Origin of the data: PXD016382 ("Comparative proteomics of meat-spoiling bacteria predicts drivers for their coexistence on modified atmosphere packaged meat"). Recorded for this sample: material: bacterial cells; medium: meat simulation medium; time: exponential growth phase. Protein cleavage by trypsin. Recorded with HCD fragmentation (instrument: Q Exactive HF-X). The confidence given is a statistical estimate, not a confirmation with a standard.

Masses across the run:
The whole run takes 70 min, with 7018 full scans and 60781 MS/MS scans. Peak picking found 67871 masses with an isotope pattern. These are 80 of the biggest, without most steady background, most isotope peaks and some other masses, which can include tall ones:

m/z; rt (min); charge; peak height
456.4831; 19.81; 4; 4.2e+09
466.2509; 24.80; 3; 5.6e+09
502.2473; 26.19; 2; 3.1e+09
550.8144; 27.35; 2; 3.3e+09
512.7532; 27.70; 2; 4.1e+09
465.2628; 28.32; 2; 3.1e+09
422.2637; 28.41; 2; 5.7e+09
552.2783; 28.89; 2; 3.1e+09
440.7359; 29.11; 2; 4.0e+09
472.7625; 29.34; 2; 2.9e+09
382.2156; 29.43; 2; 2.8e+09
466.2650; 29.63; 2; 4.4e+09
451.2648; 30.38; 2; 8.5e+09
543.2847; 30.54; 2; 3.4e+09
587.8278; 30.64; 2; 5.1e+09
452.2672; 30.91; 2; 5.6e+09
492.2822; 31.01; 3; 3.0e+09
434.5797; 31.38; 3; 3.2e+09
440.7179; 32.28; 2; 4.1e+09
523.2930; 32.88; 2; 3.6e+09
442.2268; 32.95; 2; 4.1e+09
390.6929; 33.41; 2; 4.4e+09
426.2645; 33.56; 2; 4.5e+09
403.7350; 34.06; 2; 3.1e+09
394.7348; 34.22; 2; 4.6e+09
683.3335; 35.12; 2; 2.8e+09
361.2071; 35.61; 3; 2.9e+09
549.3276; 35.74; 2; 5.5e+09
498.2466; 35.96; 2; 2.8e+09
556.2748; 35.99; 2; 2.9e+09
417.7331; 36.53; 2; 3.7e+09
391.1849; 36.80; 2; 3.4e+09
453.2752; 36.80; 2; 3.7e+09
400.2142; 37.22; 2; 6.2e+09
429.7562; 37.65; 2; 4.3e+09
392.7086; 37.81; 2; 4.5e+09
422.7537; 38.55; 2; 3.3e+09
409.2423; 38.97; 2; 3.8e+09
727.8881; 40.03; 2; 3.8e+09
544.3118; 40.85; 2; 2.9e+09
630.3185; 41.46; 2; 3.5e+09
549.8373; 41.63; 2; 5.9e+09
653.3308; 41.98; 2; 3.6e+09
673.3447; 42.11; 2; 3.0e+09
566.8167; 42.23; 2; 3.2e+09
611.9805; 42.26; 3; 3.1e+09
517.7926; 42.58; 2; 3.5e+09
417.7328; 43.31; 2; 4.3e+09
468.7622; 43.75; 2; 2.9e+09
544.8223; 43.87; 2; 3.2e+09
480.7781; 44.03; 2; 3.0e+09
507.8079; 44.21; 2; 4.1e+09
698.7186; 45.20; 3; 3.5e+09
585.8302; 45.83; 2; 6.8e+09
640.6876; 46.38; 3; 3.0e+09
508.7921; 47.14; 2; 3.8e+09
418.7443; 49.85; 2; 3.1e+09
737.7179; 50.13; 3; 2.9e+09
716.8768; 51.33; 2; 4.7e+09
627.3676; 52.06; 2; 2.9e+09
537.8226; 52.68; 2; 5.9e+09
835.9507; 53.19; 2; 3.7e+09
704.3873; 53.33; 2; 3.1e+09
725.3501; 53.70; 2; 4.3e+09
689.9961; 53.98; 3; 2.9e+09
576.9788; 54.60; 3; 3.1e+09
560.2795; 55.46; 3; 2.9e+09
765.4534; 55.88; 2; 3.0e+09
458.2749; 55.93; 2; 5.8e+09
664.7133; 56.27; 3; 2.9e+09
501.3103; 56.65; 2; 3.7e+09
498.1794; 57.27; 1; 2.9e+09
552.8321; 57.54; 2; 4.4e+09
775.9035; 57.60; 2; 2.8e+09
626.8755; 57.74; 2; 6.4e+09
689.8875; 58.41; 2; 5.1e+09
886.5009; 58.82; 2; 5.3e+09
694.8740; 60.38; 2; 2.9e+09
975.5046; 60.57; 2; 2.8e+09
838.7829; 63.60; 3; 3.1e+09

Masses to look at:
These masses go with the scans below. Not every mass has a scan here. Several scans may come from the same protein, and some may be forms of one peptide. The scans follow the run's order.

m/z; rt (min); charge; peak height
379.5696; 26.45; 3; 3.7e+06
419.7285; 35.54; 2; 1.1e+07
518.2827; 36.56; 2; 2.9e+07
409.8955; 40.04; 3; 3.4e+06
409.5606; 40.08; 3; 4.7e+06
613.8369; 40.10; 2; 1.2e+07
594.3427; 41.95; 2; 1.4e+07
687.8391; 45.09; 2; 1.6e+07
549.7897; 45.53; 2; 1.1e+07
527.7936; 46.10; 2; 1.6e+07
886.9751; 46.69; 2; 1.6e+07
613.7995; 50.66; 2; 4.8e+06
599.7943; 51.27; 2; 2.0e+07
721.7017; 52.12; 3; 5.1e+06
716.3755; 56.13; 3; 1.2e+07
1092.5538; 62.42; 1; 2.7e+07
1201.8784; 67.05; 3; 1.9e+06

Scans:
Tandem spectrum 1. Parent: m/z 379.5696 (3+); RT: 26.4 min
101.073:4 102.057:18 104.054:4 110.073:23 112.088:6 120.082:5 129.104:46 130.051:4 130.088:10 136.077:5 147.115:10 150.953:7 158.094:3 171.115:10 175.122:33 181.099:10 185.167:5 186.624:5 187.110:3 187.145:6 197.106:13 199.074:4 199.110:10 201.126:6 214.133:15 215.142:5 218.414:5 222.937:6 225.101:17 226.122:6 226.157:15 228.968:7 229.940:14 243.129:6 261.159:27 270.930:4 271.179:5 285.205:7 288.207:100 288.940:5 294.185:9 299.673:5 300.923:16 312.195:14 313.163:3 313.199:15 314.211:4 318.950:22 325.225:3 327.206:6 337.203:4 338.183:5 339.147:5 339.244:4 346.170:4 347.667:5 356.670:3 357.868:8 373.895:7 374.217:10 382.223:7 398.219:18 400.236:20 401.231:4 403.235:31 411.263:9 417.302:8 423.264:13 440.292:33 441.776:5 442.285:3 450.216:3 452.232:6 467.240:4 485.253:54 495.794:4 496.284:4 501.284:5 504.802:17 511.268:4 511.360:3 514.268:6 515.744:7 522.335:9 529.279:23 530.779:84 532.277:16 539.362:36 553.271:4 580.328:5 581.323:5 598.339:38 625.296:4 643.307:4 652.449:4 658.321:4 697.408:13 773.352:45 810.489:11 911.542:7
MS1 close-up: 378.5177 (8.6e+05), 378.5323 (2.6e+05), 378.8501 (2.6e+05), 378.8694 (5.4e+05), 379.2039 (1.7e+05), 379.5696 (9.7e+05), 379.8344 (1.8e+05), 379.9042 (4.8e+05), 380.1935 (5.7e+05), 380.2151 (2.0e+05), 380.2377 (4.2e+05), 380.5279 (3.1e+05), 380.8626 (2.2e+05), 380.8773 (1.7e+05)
Candidates:
- KPTLVLSHNK [0.99]
Annotation:
147.115,y1
261.159,y2
398.219,y3
485.253,y4
243.129,y4^2
598.339,y5
299.673,y5^2
697.408,y6
810.489,y7
911.542,y8
504.802,y9^2
226.157,b2
327.206,b3
440.292,b4
539.362,b5
652.449,b6
495.794,b9^2
129.104,y1-H2O
130.088,y1-NH3
467.240,y4-H2O
580.328,y5-H2O
496.284,y9-NH3^2
423.264,b4-NH3
522.335,b5-NH3
373.895,parent-NH3^3
294.185,int. PTL-H2O
312.195,int. PTL
314.211,int. TLV
339.147,int. SHN
411.263,int. PTLV
452.232,int. LSHN
110.073,immonium H

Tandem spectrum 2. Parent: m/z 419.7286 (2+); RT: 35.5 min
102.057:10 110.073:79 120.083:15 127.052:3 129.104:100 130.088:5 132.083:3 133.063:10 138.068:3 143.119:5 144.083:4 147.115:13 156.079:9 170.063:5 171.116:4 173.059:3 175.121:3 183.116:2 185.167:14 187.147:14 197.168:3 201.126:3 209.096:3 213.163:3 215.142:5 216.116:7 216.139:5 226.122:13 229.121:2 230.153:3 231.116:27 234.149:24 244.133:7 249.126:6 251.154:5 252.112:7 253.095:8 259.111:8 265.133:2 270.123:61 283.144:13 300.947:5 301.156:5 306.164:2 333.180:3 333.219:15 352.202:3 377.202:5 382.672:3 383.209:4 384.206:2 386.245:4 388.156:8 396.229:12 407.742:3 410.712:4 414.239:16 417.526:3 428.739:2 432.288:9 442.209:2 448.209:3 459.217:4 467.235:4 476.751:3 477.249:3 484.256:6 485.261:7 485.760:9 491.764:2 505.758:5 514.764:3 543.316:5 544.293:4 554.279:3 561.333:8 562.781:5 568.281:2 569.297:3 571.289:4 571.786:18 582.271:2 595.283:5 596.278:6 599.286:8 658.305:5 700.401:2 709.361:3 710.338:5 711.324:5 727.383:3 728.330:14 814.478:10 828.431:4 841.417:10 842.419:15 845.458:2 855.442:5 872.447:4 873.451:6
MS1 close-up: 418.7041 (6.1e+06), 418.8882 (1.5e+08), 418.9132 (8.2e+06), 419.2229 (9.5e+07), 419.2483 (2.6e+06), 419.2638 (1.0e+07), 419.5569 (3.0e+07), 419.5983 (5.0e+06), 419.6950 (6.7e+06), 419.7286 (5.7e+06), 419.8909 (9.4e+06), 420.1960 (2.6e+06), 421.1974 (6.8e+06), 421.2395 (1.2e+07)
Candidates:
- EFEVVSK selected as M+1 [0.90]
Annotation:
147.115,y1
234.149,y2
333.219,y3
432.288,y4
561.333,y5
129.104,y1-H2O
130.088,y1-NH3
216.139,y2-H2O
259.111,b2-H2O
388.156,b3-H2O
102.057,a1
249.126,a2
410.712,parent-NH3^2
120.083,immonium F

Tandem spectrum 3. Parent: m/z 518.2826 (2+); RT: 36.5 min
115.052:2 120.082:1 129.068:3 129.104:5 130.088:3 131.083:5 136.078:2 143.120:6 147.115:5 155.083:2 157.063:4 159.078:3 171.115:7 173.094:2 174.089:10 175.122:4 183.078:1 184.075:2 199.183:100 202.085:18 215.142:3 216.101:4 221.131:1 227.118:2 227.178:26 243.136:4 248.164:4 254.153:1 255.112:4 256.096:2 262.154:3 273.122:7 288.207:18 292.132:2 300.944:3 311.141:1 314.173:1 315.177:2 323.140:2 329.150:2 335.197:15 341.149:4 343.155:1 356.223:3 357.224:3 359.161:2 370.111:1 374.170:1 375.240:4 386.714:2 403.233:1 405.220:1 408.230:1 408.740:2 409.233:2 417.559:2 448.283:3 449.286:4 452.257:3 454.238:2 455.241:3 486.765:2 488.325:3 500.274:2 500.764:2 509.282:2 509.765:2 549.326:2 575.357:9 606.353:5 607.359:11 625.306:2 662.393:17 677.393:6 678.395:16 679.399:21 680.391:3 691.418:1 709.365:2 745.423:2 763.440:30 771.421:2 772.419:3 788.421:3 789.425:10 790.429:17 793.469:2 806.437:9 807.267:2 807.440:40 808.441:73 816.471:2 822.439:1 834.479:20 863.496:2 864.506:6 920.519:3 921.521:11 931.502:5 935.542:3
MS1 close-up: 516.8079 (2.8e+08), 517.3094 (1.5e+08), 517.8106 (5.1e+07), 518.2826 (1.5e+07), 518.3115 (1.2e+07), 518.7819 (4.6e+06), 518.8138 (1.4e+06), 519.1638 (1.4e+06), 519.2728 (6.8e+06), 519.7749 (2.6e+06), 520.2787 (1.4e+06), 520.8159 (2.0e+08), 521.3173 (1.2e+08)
Candidates:
- NSATSSLLSR [0.99]
Annotation:
175.122,y1
262.154,y2
375.240,y3
488.325,y4
575.357,y5
662.393,y6
763.440,y7
834.479,y8
202.085,b2
273.122,b3
374.170,b4
745.423,y7-H2O
816.471,y8-H2O
408.740,y8-H2O^2
409.233,y8-NH3^2
452.257,y9-H2O^2
184.075,b2-H2O
255.112,b3-H2O
256.096,b3-NH3
174.089,a2
509.282,parent-H2O^2
509.765,parent-NH3^2

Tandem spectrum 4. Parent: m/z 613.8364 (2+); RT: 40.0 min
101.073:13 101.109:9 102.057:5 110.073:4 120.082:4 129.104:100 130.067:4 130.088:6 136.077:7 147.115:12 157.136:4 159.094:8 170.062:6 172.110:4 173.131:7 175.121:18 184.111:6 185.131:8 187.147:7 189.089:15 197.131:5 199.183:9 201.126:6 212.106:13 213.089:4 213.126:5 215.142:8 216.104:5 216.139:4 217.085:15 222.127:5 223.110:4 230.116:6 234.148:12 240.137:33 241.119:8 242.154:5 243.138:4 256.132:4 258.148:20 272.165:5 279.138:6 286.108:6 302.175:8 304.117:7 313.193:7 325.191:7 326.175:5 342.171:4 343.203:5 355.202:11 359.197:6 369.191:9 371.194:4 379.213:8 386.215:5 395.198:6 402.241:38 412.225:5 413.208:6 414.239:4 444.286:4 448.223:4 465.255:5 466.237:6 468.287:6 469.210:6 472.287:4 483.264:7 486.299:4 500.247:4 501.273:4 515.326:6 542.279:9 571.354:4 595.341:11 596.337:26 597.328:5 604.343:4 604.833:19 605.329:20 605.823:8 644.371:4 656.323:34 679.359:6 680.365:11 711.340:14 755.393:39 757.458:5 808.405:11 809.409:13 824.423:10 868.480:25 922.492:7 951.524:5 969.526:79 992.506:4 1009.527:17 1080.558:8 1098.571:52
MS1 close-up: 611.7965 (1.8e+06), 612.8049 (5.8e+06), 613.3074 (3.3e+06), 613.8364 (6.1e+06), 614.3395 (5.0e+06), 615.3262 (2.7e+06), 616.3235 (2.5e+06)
Candidates:
- KETLVNYGFR [0.99]
Annotation:
175.121,y1
379.213,y3
542.279,y4
656.323,y5
755.393,y6
868.480,y7
969.526,y8
1098.571,y9
258.148,b2
359.197,b3
472.287,b4
571.354,b5
343.203,b6^2
951.524,y8-H2O
1080.558,y9-H2O
240.137,b2-H2O
241.119,b2-NH3
342.171,b3-NH3
101.109,a1
444.286,a4
604.833,parent-H2O^2
605.329,parent-NH3^2
102.057,immonium E
120.082,immonium F
136.077,immonium Y

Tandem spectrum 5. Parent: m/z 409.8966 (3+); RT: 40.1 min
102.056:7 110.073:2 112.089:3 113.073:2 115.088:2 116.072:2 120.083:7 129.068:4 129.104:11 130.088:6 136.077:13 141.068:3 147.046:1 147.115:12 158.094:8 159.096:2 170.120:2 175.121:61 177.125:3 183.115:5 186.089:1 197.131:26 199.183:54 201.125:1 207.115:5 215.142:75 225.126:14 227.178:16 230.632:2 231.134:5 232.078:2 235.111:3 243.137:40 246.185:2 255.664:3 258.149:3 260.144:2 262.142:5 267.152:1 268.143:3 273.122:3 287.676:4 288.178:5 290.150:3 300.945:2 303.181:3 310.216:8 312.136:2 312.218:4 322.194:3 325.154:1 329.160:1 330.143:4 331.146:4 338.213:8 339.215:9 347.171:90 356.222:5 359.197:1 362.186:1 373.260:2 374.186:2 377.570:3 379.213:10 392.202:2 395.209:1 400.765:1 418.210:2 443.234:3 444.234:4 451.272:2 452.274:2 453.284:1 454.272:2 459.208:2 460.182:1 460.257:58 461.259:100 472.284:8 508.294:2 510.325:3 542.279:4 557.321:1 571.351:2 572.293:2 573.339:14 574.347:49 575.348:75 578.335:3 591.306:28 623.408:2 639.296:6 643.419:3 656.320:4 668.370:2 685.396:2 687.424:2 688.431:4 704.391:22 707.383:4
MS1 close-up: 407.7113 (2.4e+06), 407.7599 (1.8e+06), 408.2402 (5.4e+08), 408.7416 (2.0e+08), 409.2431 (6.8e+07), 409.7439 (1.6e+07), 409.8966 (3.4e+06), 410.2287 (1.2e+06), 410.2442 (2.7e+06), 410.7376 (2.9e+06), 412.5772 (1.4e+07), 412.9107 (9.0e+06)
Candidates:
- KETLVNYGFR selected as M+1 [0.90]
Annotation:
175.121,y1
322.194,y2
379.213,y3
542.279,y4
656.320,y5
258.149,b2
359.197,b3
472.284,b4
571.351,b5
685.396,b6
158.094,y1-NH3
362.186,y3-NH3
639.296,y5-NH3
454.272,b4-H2O
668.370,b6-NH3
102.056,immonium E
112.089,immonium R-NH3
120.083,immonium F
136.077,immonium Y
159.096,y1-NH3 13C

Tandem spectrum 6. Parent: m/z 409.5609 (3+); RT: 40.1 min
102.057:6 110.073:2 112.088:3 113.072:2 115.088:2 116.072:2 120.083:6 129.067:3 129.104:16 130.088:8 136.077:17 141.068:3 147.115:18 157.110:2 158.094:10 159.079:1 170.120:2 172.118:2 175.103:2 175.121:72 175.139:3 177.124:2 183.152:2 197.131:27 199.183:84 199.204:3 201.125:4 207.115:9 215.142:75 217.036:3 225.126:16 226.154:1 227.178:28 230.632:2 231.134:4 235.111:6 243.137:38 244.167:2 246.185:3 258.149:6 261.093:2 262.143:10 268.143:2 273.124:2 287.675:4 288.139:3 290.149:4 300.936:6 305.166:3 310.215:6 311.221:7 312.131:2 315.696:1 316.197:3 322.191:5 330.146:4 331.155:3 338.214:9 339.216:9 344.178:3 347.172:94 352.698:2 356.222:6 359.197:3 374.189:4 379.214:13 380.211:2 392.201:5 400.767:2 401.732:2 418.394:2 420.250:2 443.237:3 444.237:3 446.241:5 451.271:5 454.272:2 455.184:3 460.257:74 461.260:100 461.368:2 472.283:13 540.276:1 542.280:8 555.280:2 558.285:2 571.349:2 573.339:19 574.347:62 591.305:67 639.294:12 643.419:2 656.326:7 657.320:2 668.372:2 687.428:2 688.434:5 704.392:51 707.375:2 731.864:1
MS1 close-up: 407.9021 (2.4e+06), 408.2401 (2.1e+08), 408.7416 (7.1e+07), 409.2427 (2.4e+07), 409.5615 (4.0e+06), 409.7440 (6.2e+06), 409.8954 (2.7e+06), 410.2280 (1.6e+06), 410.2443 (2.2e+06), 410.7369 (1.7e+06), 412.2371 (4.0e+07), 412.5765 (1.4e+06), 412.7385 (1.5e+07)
The same neutral mass as scan 4, at another charge and at about the same time. The peaks in common include that scan's b2, b3, b4, b5, y1, y3, y4 and y5.
Candidates:
- KETLVNYGFR [0.99]
Annotation:
175.121,y1
322.191,y2
379.214,y3
542.280,y4
656.326,y5
258.149,b2
359.197,b3
472.283,b4
571.349,b5
157.110,y1-H2O
158.094,y1-NH3
305.166,y2-NH3
639.294,y5-NH3
454.272,b4-H2O
668.372,b6-NH3
444.237,b8-H2O^2
102.057,immonium E
112.088,immonium R-NH3
120.083,immonium F
136.077,immonium Y

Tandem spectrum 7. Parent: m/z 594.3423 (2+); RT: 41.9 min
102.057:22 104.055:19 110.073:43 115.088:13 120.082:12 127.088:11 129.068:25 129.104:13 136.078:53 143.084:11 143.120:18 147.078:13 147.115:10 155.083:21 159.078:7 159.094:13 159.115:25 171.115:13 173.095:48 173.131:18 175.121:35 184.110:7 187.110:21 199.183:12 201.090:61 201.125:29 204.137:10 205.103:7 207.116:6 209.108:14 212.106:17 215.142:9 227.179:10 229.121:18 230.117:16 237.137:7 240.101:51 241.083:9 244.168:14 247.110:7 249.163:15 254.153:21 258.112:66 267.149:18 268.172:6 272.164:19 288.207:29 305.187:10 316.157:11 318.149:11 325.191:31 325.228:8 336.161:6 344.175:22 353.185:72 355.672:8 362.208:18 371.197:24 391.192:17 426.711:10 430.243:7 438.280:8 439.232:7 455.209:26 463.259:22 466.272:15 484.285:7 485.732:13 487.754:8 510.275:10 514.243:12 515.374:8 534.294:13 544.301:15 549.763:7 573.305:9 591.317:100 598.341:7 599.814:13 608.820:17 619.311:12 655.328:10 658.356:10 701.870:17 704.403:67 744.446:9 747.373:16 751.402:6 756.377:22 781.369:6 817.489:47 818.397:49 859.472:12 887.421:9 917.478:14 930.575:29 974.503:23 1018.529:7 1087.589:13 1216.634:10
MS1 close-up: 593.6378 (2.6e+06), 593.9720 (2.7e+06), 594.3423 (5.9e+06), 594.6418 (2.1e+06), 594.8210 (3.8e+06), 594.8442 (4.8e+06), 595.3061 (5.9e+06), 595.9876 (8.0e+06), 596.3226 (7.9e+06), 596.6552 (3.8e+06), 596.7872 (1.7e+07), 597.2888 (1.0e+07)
Candidates:
- EQILLGATGTGK [0.99]
Annotation:
147.115,y1
204.137,y2
305.187,y3
362.208,y4
463.259,y5
534.294,y6
591.317,y7
704.403,y8
817.489,y9
930.575,y10
258.112,b2
371.197,b3
484.285,b4
129.104,y1-H2O
187.110,y2-NH3
573.305,y7-H2O
240.101,b2-H2O
241.083,b2-NH3
353.185,b3-H2O
466.272,b4-H2O
102.057,a1
230.117,a2

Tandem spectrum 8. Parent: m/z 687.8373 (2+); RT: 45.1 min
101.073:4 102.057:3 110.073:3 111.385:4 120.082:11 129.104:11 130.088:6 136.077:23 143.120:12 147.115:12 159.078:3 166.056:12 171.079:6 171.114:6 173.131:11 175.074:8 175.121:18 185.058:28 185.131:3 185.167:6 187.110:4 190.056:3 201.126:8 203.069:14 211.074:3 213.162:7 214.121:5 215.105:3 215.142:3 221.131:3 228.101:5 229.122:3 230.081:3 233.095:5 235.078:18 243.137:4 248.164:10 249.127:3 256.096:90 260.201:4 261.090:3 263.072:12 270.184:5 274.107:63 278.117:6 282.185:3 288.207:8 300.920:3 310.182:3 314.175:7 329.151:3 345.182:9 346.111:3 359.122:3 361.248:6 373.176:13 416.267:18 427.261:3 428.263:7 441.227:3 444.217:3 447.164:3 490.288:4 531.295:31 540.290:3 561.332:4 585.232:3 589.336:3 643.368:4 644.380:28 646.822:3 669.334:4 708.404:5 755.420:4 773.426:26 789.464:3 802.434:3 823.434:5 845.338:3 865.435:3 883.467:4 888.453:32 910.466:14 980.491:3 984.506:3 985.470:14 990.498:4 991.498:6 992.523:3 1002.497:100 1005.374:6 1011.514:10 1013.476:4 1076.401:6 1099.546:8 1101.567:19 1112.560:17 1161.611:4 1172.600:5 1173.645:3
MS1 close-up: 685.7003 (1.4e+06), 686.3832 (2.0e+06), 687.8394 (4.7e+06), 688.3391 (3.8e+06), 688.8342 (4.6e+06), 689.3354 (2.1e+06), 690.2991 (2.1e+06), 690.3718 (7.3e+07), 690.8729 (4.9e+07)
Candidates:
- DSAVNDEIDQLR [0.99]
Annotation:
175.121,y1
288.207,y2
416.267,y3
531.295,y4
644.380,y5
773.426,y6
888.453,y7
1002.497,y8
1101.567,y9
1172.600,y10
203.069,b2
274.107,b3
373.176,b4
755.420,y6-H2O
985.470,y8-NH3
185.058,b2-H2O
256.096,b3-H2O
175.074,a2
345.182,a4
143.120,int. AV-CO
159.078,int. SA
171.114,int. AV
201.126,int. ID-CO
214.121,int. VN
215.142,int. EI-CO
229.122,int. ID
230.081,int. ND
243.137,int. EI
329.151,int. VND
359.122,int. NDE
101.073,immonium Q
102.057,immonium E

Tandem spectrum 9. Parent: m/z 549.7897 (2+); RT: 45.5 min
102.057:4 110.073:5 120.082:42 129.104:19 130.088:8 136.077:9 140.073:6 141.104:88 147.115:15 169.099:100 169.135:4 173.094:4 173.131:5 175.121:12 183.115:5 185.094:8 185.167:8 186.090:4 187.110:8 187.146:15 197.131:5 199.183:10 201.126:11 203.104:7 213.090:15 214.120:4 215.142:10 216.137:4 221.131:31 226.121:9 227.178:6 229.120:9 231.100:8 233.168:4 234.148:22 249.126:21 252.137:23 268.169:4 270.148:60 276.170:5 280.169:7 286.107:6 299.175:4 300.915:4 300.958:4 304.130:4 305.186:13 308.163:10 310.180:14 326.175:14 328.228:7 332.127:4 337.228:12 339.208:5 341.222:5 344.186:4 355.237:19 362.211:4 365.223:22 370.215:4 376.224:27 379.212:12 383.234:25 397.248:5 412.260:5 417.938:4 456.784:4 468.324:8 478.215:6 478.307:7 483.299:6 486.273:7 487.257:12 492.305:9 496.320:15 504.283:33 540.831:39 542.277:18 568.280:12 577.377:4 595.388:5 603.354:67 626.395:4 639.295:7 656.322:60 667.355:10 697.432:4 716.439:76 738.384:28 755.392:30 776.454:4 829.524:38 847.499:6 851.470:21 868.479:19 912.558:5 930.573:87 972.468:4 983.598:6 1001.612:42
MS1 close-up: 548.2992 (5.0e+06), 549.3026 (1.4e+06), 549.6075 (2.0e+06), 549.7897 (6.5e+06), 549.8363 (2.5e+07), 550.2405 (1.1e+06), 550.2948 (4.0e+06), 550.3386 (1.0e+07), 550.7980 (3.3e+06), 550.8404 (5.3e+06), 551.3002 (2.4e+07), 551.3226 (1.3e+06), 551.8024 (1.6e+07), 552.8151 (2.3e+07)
Compared with scan 4, this peptide measures about 128.09 Da lighter. Recurring here: that scan's y1, y3, y4, y5, y6 and y7. Shifted by that mass: that scan's b3 to 231.100 (b2 here), b4 to 344.186 (b3 here).
Candidates:
- ETLVNYGFR [0.99]
Annotation:
175.121,y1
379.212,y3
542.277,y4
656.322,y5
755.392,y6
868.479,y7
231.100,b2
344.186,b3
639.295,y5-NH3
213.090,b2-H2O
326.175,b3-H2O
102.057,a1
203.104,a2
120.082,immonium F
136.077,immonium Y

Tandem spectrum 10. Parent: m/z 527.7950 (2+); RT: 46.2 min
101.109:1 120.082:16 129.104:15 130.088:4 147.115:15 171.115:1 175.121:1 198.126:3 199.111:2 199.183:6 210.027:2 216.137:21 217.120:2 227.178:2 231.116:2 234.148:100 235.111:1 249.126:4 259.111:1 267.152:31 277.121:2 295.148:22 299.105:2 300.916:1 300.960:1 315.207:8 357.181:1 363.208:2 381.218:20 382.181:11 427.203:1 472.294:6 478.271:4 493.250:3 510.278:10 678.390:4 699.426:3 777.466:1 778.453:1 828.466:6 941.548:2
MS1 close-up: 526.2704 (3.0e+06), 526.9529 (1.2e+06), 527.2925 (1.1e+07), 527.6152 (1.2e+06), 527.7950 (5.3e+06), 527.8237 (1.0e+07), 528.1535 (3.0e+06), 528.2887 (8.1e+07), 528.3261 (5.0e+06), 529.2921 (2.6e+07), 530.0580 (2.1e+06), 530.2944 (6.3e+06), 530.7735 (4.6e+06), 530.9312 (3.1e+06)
Candidates:
- EFVSIYPAK selected as M+1 [0.90]
Annotation:
147.115,y1
315.207,y3
478.271,y4
678.390,y6
777.466,y7
277.121,b2
129.104,y1-H2O
130.088,y1-NH3
259.111,b2-H2O
249.126,a2
101.109,immonium K
120.082,immonium F

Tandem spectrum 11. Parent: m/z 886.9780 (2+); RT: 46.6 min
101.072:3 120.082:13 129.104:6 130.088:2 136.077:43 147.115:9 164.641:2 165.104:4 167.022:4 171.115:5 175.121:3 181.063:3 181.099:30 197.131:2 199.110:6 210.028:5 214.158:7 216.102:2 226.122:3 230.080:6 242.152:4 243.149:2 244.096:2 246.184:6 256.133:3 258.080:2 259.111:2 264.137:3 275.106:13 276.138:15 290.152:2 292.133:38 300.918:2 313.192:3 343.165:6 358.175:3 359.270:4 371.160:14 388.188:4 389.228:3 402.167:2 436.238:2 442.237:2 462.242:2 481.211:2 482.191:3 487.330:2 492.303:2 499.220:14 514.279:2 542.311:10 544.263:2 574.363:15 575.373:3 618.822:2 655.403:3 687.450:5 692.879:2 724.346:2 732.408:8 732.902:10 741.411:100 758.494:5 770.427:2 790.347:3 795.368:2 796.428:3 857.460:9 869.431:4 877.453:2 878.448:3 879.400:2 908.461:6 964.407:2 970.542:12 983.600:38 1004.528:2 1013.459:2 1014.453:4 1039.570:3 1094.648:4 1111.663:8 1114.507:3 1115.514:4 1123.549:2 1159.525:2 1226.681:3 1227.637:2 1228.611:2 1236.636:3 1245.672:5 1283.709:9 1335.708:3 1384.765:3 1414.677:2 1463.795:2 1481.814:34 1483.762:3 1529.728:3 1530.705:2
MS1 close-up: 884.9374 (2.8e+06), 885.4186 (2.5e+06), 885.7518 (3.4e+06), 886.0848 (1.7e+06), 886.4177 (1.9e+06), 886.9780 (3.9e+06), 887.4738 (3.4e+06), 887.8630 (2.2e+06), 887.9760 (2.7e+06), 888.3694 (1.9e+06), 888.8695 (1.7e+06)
Candidates:
- YQPTGDQPQAISQLVK [0.99]
Annotation:
147.115,y1
246.184,y2
359.270,y3
487.330,y4
574.363,y5
687.450,y6
983.600,y9
492.303,y9^2
1111.663,y10
1226.681,y11
1283.709,y12
1384.765,y13
692.879,y13^2
1481.814,y14
741.411,y14^2
292.133,b2
790.347,b7
1414.677,b13
129.104,y1-H2O
130.088,y1-NH3
1463.795,y14-H2O
732.408,y14-H2O^2
732.902,y14-NH3^2
796.428,y15-H2O^2
275.106,b2-NH3
264.137,a2
171.115,int. PT-CO
181.099,int. PT-H2O
199.110,int. PT
214.158,int. QL-CO
216.102,int. SQ
226.122,int. QP
242.152,int. QL
244.096,int. DQ
256.133,int. PTG
313.192,int. QAI
371.160,int. PTGD
402.167,int. TGDQ
499.220,int. PTGDQ
101.072,immonium Q
136.077,immonium Y

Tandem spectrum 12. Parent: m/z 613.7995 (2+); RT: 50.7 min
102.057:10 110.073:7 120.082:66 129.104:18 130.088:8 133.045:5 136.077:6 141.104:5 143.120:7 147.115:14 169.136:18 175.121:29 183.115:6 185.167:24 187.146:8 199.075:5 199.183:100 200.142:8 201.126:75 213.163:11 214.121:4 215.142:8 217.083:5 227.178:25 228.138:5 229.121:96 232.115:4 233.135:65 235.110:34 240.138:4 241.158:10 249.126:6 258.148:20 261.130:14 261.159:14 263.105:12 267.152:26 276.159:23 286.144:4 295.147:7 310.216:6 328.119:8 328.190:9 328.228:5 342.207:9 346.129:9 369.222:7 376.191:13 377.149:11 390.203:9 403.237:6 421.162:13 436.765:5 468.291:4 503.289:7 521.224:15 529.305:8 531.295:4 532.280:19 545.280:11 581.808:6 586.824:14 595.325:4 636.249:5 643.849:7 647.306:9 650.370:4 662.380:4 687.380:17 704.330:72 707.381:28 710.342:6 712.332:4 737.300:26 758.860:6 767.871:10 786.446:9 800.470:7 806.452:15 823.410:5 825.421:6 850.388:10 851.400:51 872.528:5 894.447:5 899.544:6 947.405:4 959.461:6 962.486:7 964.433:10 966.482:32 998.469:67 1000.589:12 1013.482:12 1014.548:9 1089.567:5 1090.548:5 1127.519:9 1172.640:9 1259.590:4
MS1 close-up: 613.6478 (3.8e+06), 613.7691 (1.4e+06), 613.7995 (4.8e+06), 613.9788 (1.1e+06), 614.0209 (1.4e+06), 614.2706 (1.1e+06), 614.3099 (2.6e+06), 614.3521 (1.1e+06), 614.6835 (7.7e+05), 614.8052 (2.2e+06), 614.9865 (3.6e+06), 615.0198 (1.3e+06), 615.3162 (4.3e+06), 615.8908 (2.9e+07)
Candidates:
- VEFFGDEIDR [0.90]
Annotation:
175.121,y1
403.237,y3
532.280,y4
647.306,y5
704.330,y6
851.400,y7
998.469,y8
1127.519,y9
229.121,b2
376.191,b3
201.126,a2
102.057,immonium E
120.082,immonium F

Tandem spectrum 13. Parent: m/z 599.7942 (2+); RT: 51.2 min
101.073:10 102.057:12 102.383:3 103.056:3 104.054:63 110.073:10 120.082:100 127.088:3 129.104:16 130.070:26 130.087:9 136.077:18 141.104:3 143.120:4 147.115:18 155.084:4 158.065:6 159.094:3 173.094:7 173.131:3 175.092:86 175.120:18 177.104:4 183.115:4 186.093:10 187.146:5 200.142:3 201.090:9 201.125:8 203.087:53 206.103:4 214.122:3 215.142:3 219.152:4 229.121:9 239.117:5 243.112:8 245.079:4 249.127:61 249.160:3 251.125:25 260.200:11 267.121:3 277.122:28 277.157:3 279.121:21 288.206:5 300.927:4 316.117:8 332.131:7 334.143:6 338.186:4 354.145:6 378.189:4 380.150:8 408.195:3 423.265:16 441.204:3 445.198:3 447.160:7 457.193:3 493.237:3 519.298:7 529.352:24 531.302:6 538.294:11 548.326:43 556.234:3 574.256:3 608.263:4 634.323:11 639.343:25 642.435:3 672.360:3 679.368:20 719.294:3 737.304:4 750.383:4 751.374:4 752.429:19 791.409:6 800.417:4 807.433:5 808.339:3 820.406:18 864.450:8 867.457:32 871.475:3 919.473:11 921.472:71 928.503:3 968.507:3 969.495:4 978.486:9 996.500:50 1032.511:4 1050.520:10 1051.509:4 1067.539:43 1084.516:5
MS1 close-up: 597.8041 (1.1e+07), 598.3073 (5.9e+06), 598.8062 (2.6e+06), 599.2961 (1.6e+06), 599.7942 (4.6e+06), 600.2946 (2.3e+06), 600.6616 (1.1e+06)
Candidates:
- MAEDLTDYLK [0.99]
Annotation:
147.115,y1
260.200,y2
423.265,y3
538.294,y4
639.343,y5
752.429,y6
867.457,y7
996.500,y8
1067.539,y9
203.087,b2
332.131,b3
447.160,b4
129.104,y1-H2O
130.087,y1-NH3
978.486,y8-H2O
1050.520,y9-NH3
175.092,a2
316.117,int. AED
380.150,int. TDY
445.198,int. DLTD
493.237,int. LTDY
102.057,immonium E
104.054,immonium M
136.077,immonium Y

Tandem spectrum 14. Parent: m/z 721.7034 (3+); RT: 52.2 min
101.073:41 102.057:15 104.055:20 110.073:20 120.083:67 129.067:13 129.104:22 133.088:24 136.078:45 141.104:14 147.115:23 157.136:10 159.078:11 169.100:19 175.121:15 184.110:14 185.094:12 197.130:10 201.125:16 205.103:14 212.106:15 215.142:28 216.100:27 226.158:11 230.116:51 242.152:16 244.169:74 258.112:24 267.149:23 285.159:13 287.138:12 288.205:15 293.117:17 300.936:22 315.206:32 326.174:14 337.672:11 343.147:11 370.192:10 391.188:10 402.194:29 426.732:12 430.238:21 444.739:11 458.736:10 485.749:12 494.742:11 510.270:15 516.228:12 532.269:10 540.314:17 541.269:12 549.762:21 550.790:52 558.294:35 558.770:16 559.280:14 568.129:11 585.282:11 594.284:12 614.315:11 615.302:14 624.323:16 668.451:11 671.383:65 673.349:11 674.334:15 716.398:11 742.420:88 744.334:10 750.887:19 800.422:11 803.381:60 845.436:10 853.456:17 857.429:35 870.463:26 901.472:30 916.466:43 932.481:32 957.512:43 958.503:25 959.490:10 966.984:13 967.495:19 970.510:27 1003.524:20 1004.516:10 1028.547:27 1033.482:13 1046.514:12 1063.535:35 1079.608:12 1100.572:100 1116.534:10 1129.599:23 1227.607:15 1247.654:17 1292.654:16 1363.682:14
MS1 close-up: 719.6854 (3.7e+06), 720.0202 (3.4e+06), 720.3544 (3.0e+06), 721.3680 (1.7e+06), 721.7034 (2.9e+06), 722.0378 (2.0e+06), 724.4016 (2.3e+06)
Candidates:
- VRGDVM(+15.99)EIFPASEDELALR [0.98]
Annotation:
175.121,y1
288.205,y2
716.398,y6
845.436,y7
932.481,y8
1003.524,y9
1100.572,y10
550.790,y10^2
1247.654,y11
624.323,y11^2
674.334,b6
337.672,b6^2
803.381,b7
402.194,b7^2
916.466,b8
458.736,b8^2
1063.535,b9
532.269,b9^2
510.270,b5-NH3
1046.514,b9-NH3
102.057,immonium E
104.055,immonium M
120.083,immonium F
Likely interfering peptide: AGTMTTVHAYTASQALQDAPK, charge 3, m/z 721.37; its peaks: b2 129.067, y1 147.115, b3 230.116, y2 244.169, y3 315.206, y5 558.294, y6 671.383, y7 742.420, y9 957.512, y10 1028.547, b10 1033.482, y11 1129.599, y12 1292.654

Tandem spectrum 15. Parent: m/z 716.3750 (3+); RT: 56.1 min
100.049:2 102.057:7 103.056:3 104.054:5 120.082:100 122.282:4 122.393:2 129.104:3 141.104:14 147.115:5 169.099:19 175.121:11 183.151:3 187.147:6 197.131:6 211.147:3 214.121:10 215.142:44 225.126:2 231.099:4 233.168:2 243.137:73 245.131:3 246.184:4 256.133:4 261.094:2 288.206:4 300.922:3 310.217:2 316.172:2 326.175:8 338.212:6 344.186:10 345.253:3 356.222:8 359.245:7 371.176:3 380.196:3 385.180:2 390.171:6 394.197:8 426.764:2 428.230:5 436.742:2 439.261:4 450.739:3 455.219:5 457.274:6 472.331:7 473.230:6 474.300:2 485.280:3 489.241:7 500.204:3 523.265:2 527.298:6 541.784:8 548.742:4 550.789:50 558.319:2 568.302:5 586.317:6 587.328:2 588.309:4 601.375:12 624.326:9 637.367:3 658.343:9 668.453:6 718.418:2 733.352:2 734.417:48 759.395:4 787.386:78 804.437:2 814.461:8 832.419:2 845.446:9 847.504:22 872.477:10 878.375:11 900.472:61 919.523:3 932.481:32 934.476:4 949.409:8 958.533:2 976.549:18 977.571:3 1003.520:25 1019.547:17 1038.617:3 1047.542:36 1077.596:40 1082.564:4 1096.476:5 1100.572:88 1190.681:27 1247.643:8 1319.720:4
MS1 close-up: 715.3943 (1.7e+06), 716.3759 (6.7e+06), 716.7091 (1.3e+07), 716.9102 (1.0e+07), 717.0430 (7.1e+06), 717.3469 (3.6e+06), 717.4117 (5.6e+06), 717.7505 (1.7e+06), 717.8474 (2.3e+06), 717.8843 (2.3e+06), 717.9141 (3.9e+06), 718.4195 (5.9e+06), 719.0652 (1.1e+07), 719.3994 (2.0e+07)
Relative to scan 14, the neutral mass is about 15.99 Da lighter. The peaks in common include that scan's y2, y7, y8, y9, y10, y10^2, y11 and y11^2. Moved by the same mass, divided by the ion's charge: scan 14's b6 to 658.343, b7 to 787.386, b7^2 to 394.197, b8 to 900.472, b8^2 to 450.739.
Candidates:
- VRGDVMEIFPASEDELALR [0.99]
Annotation:
175.121,y1
288.206,y2
359.245,y3
472.331,y4
601.375,y5
845.446,y7
932.481,y8
1003.520,y9
1100.572,y10
550.789,y10^2
1247.643,y11
624.326,y11^2
428.230,b4
527.298,b5
658.343,b6
787.386,b7
394.197,b7^2
900.472,b8
450.739,b8^2
1047.542,b9
1082.564,y10-H2O
541.784,y10-H2O^2
759.395,a7
872.477,a8
1019.547,a9
141.104,int. PA-CO
169.099,int. PA
245.131,int. FP
256.133,int. PAS
261.094,int. ME
316.172,int. FPA
385.180,int. PASE
500.204,int. PASED
102.057,immonium E
104.054,immonium M
120.082,immonium F
Likely interfering peptide: IEITELPYEVVK, charge 2, m/z 716.91; its peaks: y1 147.115, b2 243.137, y2 246.184, y3 345.253, b3 356.222, b4 457.274, y4 474.300, b5 586.317, y5 637.367, y6 734.417, y7 847.504, y8 976.549, y9 1077.596, y10 1190.681, y11 1319.720

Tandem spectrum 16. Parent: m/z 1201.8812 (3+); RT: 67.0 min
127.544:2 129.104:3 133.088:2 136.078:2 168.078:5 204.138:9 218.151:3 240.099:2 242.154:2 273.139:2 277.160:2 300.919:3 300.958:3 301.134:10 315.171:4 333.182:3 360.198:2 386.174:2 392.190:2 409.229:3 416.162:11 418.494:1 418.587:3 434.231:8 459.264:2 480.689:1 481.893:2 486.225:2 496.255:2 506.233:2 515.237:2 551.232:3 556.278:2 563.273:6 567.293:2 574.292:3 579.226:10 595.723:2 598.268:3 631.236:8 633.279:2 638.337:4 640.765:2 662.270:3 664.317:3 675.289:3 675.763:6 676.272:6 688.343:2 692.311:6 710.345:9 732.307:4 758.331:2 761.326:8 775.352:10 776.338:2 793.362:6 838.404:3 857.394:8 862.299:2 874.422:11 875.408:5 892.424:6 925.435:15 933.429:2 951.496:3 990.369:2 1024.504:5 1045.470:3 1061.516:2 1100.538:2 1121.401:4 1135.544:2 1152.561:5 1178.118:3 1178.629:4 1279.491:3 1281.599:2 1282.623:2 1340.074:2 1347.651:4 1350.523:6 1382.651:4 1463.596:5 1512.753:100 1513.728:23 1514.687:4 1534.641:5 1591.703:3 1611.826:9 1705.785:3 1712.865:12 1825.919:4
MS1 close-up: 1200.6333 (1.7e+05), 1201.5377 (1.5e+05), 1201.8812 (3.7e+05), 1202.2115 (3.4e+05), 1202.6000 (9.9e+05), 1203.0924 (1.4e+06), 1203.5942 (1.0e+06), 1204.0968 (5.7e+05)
Candidates:
- HFMTDDDQMSAALAGIQQEMTEQVSQFETEGK selected as M+1 [0.98]
Annotation:
204.138,y2
333.182,y3
434.231,y4
563.273,y5
710.345,y6
838.404,y7
925.435,y8
1024.504,y9
1152.561,y10
1281.599,y11
1382.651,y12
862.299,b7
990.369,b8
1121.401,b9
1279.491,b11
1350.523,b12
675.763,b12^2
1463.596,b13
732.307,b13^2
1534.641,b14
1045.470,b19^2
129.104,y1-H2O
315.171,y3-H2O
273.139,y5-H2O^2
1135.544,y10-NH3
1061.516,y19-H2O^2
595.723,b10-H2O^2
631.236,b11-H2O^2
242.154,int. LAG

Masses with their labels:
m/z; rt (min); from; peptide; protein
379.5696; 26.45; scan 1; KPTLVLSHNK; uvrB
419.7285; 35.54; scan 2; EFEVVSK selected as M+1; uvrB
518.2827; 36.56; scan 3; NSATSSLLSR; uvrB
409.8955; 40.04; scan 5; KETLVNYGFR selected as M+1; uvrB
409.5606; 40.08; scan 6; KETLVNYGFR; uvrB
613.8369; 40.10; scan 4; KETLVNYGFR; uvrB
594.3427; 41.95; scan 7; EQILLGATGTGK; uvrB
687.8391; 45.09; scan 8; DSAVNDEIDQLR; uvrB
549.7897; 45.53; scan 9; ETLVNYGFR; uvrB
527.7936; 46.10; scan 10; EFVSIYPAK selected as M+1; uvrB
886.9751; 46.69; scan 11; YQPTGDQPQAISQLVK; uvrB
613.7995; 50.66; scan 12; VEFFGDEIDR; uvrB
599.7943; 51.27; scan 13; MAEDLTDYLK; uvrB
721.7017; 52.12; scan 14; VRGDVM(+15.99)EIFPASEDELALR; uvrB
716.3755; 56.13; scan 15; VRGDVMEIFPASEDELALR; uvrB
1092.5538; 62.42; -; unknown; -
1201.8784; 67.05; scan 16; HFMTDDDQMSAALAGIQQEMTEQVSQFETEGK selected as M+1; uvrB

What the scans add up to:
- Scans 1, 2, 3, 4, 5, 6, 7, 8, 9, 10, 11, 12, 13, 14, 15 and 16: 13 peptides of UvrABC system protein B (uvrB, A0AB35FXK9). These scans cover residues 9-31, 39-50, 63-72, 117-138, 200-228, 244-284, 363-372 and 464-473 of its 668 residues.